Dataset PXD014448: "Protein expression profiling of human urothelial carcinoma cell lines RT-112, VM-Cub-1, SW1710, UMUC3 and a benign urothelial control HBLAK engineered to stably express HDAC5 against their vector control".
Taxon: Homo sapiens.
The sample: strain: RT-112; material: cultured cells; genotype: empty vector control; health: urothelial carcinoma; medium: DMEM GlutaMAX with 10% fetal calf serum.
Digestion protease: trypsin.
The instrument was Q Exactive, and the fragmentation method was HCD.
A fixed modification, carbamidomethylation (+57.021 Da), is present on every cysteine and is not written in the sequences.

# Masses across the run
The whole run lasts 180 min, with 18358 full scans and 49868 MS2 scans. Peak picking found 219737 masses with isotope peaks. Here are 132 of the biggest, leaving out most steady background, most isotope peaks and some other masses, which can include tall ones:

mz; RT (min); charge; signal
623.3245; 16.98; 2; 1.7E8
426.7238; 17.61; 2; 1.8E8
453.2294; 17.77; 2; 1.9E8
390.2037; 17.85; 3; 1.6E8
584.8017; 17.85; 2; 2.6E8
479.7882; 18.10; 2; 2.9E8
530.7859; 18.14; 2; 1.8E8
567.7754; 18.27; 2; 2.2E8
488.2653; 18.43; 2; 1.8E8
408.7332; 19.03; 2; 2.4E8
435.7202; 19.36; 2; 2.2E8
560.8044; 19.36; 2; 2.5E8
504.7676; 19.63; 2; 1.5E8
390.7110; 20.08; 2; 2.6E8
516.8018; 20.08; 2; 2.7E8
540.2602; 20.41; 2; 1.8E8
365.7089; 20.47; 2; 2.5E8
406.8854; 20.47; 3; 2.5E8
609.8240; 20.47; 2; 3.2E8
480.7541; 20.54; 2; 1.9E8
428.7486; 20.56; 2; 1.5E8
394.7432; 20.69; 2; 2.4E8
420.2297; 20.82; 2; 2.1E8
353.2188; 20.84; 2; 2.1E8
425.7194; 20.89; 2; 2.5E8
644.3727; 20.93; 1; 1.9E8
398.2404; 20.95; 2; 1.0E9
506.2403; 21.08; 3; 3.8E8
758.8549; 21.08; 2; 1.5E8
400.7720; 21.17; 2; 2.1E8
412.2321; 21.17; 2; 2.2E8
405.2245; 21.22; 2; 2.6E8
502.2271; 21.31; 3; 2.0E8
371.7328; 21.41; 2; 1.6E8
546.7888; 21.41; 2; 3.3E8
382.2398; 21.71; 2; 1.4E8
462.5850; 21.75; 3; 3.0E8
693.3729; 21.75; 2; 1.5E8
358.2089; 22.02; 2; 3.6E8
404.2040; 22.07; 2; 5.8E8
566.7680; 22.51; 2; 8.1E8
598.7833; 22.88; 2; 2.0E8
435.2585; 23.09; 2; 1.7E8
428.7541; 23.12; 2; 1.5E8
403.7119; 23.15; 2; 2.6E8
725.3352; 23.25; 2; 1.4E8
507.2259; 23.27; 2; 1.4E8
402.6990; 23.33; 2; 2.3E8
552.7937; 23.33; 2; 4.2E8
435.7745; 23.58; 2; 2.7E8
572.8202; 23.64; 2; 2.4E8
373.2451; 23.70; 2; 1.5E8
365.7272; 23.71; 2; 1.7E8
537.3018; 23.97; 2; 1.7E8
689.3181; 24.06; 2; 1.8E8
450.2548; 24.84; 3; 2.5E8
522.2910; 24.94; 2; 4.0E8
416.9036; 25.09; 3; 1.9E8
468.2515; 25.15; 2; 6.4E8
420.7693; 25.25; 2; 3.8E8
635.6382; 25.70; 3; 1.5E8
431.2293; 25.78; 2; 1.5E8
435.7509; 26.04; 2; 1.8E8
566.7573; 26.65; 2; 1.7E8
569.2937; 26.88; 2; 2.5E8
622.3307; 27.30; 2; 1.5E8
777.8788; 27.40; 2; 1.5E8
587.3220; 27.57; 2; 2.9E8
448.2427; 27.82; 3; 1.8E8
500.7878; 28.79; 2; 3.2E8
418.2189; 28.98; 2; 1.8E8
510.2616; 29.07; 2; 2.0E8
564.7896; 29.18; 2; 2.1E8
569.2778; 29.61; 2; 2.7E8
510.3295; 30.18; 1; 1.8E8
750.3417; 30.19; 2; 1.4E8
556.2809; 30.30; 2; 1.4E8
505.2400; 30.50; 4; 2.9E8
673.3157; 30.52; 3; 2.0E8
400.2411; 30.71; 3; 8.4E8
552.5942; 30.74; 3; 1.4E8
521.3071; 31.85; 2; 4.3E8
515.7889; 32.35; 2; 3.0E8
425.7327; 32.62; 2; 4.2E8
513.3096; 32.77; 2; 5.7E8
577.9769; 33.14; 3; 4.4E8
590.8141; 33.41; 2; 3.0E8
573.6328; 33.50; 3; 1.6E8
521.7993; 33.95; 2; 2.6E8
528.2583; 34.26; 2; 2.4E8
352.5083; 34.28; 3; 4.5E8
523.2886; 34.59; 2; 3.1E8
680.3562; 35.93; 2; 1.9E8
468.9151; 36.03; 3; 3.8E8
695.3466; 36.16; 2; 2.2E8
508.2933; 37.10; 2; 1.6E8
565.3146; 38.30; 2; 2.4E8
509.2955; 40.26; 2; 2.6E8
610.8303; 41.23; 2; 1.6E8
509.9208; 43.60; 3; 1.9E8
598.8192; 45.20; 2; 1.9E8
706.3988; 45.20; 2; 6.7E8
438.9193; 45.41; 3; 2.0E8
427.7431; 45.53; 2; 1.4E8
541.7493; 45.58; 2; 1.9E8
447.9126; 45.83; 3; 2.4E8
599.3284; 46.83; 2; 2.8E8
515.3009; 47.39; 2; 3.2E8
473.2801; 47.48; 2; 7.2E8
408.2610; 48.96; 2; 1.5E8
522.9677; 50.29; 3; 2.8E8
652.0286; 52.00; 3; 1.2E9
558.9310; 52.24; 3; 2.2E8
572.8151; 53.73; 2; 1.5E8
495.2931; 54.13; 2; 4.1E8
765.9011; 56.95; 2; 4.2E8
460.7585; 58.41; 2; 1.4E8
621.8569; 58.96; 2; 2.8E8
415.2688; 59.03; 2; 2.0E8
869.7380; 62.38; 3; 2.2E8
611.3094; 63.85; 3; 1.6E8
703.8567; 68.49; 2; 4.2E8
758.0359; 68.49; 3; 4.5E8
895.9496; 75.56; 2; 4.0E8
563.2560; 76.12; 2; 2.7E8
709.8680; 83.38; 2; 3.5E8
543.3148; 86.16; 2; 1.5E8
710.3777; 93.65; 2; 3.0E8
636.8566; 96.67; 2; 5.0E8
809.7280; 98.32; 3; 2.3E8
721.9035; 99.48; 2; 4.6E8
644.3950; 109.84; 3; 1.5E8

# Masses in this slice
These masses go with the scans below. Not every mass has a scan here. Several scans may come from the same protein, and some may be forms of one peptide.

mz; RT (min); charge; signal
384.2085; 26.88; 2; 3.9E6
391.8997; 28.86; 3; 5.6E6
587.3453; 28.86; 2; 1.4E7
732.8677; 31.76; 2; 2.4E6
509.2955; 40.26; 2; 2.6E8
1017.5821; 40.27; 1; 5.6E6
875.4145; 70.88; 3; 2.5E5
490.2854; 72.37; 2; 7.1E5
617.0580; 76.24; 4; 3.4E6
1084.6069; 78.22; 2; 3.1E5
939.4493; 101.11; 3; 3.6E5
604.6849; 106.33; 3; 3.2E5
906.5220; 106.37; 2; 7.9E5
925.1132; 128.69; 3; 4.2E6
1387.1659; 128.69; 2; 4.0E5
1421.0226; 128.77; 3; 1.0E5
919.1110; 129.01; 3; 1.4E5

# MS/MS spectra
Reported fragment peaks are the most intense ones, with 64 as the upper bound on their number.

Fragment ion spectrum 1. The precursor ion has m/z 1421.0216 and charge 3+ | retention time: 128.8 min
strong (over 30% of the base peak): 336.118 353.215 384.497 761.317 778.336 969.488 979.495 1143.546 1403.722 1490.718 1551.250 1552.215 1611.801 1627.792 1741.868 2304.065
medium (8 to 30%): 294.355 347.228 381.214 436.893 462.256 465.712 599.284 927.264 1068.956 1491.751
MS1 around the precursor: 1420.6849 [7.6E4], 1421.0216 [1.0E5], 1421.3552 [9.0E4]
Fragment annotation: 347.228 [y3 +TVK]; 462.256 [y4 +D]; 969.488 [y9]; 1143.546 [y11 +SS]; 1403.722 [y13 +FL]; 1490.718 [y14 +S]; 1627.792 [y15 +H]; 1551.250 [y28^2]; 778.336 [b8]; 761.317 [b8-NH3]; 336.118 [GYD internal]; 381.214 [PPSV internal]; 599.284 [PSWLD internal]
ID: ALGYDGNSPPSVPSWLDSLGLQDYVHSFLSSGYSSIDTVK at M+2
Conf.: tentative

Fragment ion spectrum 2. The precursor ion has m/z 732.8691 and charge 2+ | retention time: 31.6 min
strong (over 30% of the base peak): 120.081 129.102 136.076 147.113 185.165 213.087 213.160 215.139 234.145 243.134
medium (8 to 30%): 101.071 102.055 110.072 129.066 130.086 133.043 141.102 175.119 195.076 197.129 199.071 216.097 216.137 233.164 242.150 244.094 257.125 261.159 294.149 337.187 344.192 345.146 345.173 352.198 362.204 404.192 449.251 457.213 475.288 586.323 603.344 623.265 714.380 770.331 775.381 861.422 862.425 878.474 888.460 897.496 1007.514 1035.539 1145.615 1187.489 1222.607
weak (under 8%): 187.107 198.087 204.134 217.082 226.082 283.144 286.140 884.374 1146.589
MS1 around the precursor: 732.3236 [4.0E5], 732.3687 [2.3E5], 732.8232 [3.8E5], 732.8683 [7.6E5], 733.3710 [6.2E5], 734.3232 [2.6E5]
Fragment annotation: 147.113 [y1 +K]; 234.145 [y2 +S]; 362.204 [y3 +Q]; 475.288 [y4 +L]; 603.344 [y5 +Q]; 878.474 [y7 +FQ]; 1007.514 [y8 +E]; 1222.607 [y10 +TN]; 243.134 [b2 +LE]; 129.102 [y1-H2O]; 130.086 [y1-NH3]; 216.137 [y2-H2O]; 344.192 [y3-H2O]; 345.173 [y3-NH3]; 586.323 [y5-NH3]; 714.380 [y6-NH3]; 215.139 [a2]; 404.192 [FQQ internal]; 101.071 [imm(Q)]; 102.055 [imm(E)]; 120.081 [imm(F)]
ID: LETNEFQQLQSK
Conf.: confident

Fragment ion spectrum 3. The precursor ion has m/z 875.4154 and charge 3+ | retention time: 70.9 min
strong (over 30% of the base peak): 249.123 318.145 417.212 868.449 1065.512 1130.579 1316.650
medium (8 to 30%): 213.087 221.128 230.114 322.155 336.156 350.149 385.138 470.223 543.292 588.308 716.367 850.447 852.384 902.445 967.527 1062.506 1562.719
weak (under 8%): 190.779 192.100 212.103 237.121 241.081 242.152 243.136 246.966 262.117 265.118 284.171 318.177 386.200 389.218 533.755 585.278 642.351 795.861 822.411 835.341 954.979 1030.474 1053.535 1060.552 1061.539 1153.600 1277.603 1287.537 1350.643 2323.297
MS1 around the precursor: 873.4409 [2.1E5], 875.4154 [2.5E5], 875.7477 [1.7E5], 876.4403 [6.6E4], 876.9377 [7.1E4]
Fragment annotation: 588.308 [y5]; 716.367 [y6 +Q]; 902.445 [y7 +W]; 1065.512 [y8 +Y]; 1350.643 [y11 +DGI]; 1562.719 [y13 +PD]; 265.118 [b2 +YT]; 1062.506 [b9]; 386.200 [y3-NH3]; 835.341 [b7-NH3]; 237.121 [a2]
ID: YTTDNKEPIPDDGIYWQANLDR
Conf.: fairly confident

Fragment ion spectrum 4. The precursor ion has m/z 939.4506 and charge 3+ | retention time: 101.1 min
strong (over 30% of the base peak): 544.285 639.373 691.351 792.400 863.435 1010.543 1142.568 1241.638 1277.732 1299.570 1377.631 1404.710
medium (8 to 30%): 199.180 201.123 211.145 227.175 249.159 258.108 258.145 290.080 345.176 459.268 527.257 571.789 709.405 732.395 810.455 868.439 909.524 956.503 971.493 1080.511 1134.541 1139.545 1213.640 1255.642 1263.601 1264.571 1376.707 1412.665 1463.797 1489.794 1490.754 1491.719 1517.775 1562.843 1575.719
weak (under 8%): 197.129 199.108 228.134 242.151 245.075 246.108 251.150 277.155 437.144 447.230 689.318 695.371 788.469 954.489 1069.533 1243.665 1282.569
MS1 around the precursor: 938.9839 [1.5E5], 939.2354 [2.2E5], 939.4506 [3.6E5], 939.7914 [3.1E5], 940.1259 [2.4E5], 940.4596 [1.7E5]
Fragment annotation: 447.230 [y4]; 544.285 [y5 +P]; 691.351 [y6 +F]; 792.400 [y7 +T]; 863.435 [y8 +A]; 1139.545 [y10 +EF]; 1299.570 [y11 +C]; 1412.665 [y12 +I]; 1575.719 [y13 +Y]; 201.123 [b2 +LS]; 956.503 [b8]; 1142.568 [b10 +EG]; 571.789 [b10^2]; 1241.638 [b11 +V]; 1404.710 [b12 +Y]; 1517.775 [b13 +I]; 527.257 [y5-NH3]; 1213.640 [a11]; 1376.707 [a12]; 1489.794 [a13]; 199.108 [PT internal]; 245.075 [ED internal]; 249.159 [YI-CO internal]; 277.155 [YI internal]; 290.080 [CE internal]
ID: LSRLELEDEGVYICEFATFPTGNR
Conf.: fairly confident

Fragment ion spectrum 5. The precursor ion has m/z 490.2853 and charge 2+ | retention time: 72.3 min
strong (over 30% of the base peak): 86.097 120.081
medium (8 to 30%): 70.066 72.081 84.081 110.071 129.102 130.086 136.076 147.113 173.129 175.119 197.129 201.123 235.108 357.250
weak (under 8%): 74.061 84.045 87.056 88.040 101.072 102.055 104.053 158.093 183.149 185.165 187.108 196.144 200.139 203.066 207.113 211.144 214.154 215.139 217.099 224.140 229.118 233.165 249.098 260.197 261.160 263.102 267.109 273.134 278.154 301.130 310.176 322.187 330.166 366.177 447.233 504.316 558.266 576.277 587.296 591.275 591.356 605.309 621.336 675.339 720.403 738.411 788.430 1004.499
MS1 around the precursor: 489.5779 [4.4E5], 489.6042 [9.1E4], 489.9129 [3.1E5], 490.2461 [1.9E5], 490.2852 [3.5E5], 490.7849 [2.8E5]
Fragment annotation: 147.113 [y1 +K]; 260.197 [y2 +I]; 357.250 [y3 +P]; 504.316 [y4 +F]; 591.356 [y5 +S]; 738.411 [y6 +F]; 129.102 [y1-H2O]; 130.086 [y1-NH3]; 720.403 [y6-H2O]; 224.140 [b2-H2O]; 605.309 [b5-H2O]; 101.072 [a1]; 214.154 [a2]; 183.149 [PI-CO internal]; 207.113 [FS-CO internal]; 211.144 [PI internal]; 217.099 [FS-H2O internal]; 233.165 [LF-CO internal]; 235.108 [FS internal]; 261.160 [LF internal]; 70.066 [imm(P)]; 84.045 [imm(Q-NH3)]; 84.081 [imm(K-NH3)]; 86.097 [imm(L/I)]; 120.081 [imm(F)]
ID: QLFSFPIK
Conf.: confident
Probable co-eluting peptide: FDSLTDLVEHYK (3+), giving 263.102 [b2]; 310.176 [y2]; 447.233 [y3]; 576.277 [y4]; 788.430 [y6]; 1004.499 [y8]

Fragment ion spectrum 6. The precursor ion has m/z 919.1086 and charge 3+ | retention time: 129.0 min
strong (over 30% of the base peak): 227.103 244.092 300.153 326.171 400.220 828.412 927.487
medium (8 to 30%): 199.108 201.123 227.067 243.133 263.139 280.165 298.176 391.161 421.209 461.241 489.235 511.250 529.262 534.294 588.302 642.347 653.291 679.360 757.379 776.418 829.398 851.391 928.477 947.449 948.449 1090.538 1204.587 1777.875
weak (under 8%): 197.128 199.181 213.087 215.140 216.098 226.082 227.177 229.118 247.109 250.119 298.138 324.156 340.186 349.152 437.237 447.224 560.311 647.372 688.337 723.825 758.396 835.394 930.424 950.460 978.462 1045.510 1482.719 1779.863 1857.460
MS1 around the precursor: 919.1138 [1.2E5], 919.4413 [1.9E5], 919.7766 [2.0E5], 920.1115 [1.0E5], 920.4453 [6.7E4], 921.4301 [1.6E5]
Fragment annotation: 400.220 [y4]; 529.262 [y5 +E]; 642.347 [y6 +I]; 757.379 [y7 +D]; 828.412 [y8 +A]; 927.487 [y9 +V]; 1090.538 [y10 +Y]; 1204.587 [y11 +N]; 1777.875 [y16]; 244.092 [b2 +DQ]; 391.161 [b3 +F]; 978.462 [b8]; 511.250 [y5-H2O]; 226.082 [b2-H2O]; 227.067 [b2-NH3]; 216.098 [a2]; 950.460 [a8]; 280.165 [VPT-H2O internal]; 298.176 [VPT internal]; 300.153 [ADI internal]; 326.171 [PEV internal]; 461.241 [YVPT internal]; 489.235 [PEVY internal]; 588.302 [PEVYV internal]
ID: DQFPEVYVPTVFENYVADIEVD(-h2o)GK
Conf.: tentative

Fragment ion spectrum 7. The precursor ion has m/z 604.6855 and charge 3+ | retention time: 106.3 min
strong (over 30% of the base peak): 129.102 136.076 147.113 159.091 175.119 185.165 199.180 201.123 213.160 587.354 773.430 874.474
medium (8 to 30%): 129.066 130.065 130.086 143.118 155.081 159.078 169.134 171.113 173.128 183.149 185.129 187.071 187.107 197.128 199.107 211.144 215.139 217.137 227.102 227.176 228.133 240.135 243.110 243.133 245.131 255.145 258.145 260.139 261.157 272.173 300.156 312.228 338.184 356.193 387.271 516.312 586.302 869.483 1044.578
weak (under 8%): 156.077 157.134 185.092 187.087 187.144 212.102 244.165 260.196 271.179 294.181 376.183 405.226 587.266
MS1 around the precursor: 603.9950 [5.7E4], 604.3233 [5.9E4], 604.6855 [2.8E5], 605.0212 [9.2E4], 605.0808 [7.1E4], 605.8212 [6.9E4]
Fragment annotation: 175.119 [y1 +R]; 387.271 [y3 +VL]; 516.312 [y4 +E]; 587.354 [y5 +A]; 294.181 [y5^2]; 773.430 [y6 +W]; 874.474 [y7 +T]; 1044.578 [y9 +GI]; 213.160 [b2 +VL]; 312.228 [b3 +V]; 271.179 [y2-NH3]; 185.165 [a2]; 300.156 [AEV internal]; 356.193 [LNQ internal]; 159.091 [imm(W)]
ID: VLVLNQTGITWAEVLR
Conf.: confident

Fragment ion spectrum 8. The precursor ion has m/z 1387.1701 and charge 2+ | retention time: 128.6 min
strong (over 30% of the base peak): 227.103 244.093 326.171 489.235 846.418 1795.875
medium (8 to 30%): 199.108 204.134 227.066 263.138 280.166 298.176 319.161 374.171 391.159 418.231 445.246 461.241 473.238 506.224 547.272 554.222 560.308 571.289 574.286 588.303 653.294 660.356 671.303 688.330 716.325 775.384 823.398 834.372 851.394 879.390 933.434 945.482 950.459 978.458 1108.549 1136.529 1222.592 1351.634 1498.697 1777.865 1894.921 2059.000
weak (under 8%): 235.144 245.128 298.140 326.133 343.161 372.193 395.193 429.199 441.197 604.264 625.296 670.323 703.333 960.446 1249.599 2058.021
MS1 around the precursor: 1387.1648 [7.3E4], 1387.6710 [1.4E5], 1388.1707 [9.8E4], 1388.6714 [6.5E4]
Fragment annotation: 204.134 [y2 +GK]; 319.161 [y3 +D]; 418.231 [y4 +V]; 547.272 [y5 +E]; 660.356 [y6 +I]; 775.384 [y7 +D]; 846.418 [y8 +A]; 945.482 [y9 +V]; 1108.549 [y10 +Y]; 1222.592 [y11 +N]; 1351.634 [y12 +E]; 1498.697 [y13 +F]; 1795.875 [y16 +PTV]; 1894.921 [y17 +V]; 2058.021 [y18 +Y]; 244.093 [b2 +DQ]; 391.159 [b3 +F]; 716.325 [b6 +PEV]; 879.390 [b7 +Y]; 978.458 [b8 +V]; 1777.865 [y16-H2O]; 227.066 [b2-NH3]; 960.446 [b8-H2O]; 688.330 [a6]; 851.394 [a7]; 950.459 [a8]; 199.108 [PT internal]; 227.103 [PE internal]; 235.144 [VY-CO internal]; 245.128 [FP internal]; 263.138 [VY internal]; 280.166 [VPT-H2O internal]; 298.176 [VPT internal]; 326.171 [PEV internal]; 374.171 [FPE internal]; 429.199 [ADIE internal]; 445.246 [PTVF internal]; 461.241 [YVPT internal]; 473.238 [FPEV internal]; 489.235 [PEVY internal]; 506.224 [ENYV internal]; 554.222 [FENY internal]; 574.286 [PTVFE internal]; 588.303 [PEVYV internal]
ID: DQFPEVYVPTVFENYVADIEVDGK
Conf.: confident

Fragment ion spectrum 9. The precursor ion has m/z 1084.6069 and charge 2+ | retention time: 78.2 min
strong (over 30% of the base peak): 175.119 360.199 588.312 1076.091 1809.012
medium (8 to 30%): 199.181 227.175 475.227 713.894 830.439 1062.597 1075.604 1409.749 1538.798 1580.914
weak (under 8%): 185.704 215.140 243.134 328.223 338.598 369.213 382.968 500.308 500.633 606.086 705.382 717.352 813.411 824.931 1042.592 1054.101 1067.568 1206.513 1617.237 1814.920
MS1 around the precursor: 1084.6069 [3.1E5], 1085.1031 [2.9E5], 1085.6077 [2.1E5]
Fragment annotation: 175.119 [y1 +R]; 360.199 [y3 +NA]; 475.227 [y4 +D]; 588.312 [y5 +I]; 717.352 [y6 +E]; 830.439 [y7 +L]; 1042.592 [y9 +VI]; 713.894 [y12^2 +NNR]; 227.175 [b2 +IL]; 328.223 [b3 +T]; 500.308 [b5 +AT]; 1580.914 [b14]; 1809.012 [b16 +ID]; 813.411 [y7-NH3]; 1409.749 [y12-NH3]; 705.382 [y12-NH3^2]; 1538.798 [y13-NH3]; 199.181 [a2]; 1075.604 [p-H2O^2]; 1076.091 [p-NH3^2]; 215.140 [LT internal]; 243.134 [IE internal]
ID: ILTATIENNRVILEIDNAR
Conf.: confident

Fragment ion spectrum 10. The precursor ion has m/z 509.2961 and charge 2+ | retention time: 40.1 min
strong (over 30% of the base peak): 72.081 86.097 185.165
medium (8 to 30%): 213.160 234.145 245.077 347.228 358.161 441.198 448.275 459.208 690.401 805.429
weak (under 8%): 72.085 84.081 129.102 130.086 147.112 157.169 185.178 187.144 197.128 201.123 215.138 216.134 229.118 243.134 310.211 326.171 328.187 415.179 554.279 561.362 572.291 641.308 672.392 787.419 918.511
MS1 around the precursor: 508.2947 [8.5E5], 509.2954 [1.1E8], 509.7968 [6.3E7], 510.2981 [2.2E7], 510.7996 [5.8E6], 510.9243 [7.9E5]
Fragment annotation: 147.112 [y1 +K]; 234.145 [y2 +S]; 347.228 [y3 +L]; 448.275 [y4 +T]; 561.362 [y5 +L]; 690.401 [y6 +E]; 805.429 [y7 +D]; 918.511 [y8 +L]; 213.160 [b2 +VL]; 328.187 [b3 +D]; 129.102 [y1-H2O]; 130.086 [y1-NH3]; 216.134 [y2-H2O]; 672.392 [y6-H2O]; 787.419 [y7-H2O]; 185.165 [a2]; 187.144 [LT-CO internal]; 197.128 [LT-H2O internal]; 201.123 [LS internal]; 215.138 [LT internal]; 229.118 [LD internal]; 243.134 [EL internal]; 245.077 [DE internal]; 358.161 [LDE internal]; 459.208 [DELT internal]; 72.081 [imm(V)]; 84.081 [imm(K-NH3)]; 86.097 [imm(L/I)]
ID: VLDELTLSK
Conf.: confident

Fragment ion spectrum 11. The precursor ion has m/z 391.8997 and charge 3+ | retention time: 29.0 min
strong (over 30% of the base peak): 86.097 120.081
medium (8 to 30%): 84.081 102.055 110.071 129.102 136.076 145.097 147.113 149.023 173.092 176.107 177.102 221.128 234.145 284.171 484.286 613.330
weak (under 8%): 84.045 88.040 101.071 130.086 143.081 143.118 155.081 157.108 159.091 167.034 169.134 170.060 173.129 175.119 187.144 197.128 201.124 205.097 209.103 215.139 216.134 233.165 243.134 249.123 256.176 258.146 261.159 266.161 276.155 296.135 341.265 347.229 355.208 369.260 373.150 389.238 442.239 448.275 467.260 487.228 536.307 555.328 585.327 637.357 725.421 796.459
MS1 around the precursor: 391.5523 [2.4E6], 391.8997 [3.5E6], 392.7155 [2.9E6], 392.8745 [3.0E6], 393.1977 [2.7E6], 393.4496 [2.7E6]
Relative to scan 10, this peptide measures about 156.10 Da heavier. The peaks in common include that scan's y1, y2, y3 and y4. Shifted by that mass: that scan's b2 to 369.260 (b3 here), b3 to 484.286 (b4 here).
Fragment annotation: 147.113 [y1 +K]; 234.145 [y2 +S]; 347.229 [y3 +L]; 448.275 [y4 +T]; 256.176 [b2 +RV]; 369.260 [b3 +L]; 484.286 [b4 +D]; 613.330 [b5 +E]; 129.102 [y1-H2O]; 130.086 [y1-NH3]; 216.134 [y2-H2O]; 120.081 [b2-NH3^2]; 467.260 [b4-NH3]; 341.265 [a3]; 173.129 [LS-CO internal]; 187.144 [LT-CO internal]; 197.128 [LT-H2O internal]; 201.124 [LS internal]; 215.139 [LT internal]; 243.134 [EL internal]; 84.045 [imm(E-H2O)]; 84.081 [imm(K-NH3)]; 86.097 [imm(L/I)]; 88.040 [imm(D)]; 102.055 [imm(E)]
ID: RVLDELTLSK
Conf.: confident

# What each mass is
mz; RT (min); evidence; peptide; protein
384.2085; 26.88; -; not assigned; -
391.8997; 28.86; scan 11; RVLDELTLSK; KRT13 (or a close relative), a contaminant
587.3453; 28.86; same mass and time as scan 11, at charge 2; RVLDELTLSK; KRT13 (or a close relative), a contaminant
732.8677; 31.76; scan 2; LETNEFQQLQSK; IKBIP (or a close relative)
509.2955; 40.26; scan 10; VLDELTLSK; KRT13 (or a close relative), a contaminant
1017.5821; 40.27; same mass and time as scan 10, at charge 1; VLDELTLSK; KRT13 (or a close relative), a contaminant
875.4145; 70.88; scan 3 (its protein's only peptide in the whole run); YTTDNKEPIPDDGIYWQANLDR; POLR3C (rests on one peptide)
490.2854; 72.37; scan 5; QLFSFPIK; CNOT1
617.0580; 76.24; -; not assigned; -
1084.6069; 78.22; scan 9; ILTATIENNRVILEIDNAR; KRT13 (or a close relative), a contaminant
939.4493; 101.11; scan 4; LSRLELEDEGVYICEFATFPTGNR; NECTIN1
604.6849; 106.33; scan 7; VLVLNQTGITWAEVLR; TBCE
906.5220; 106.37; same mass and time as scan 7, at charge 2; VLVLNQTGITWAEVLR; TBCE
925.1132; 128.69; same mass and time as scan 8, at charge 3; DQFPEVYVPTVFENYVADIEVDGK; RHOA
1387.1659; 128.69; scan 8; DQFPEVYVPTVFENYVADIEVDGK; RHOA
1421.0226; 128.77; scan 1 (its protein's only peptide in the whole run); ALGYDGNSPPSVPSWLDSLGLQDYVHSFLSSGYSSIDTVK at M+2 (uncertain); ANKS1A, if the peptide is right (rests on one peptide)
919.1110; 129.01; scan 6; DQFPEVYVPTVFENYVADIEVD(-h2o)GK (only a guess); RHOA, if the peptide is right

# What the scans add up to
- Scans 9, 10 and 11: 3 peptides of Keratin, type I cytoskeletal 13 (KRT13, P13646), a common contaminant. These scans cover residues 166-184 and 213-222 of its 458 residues.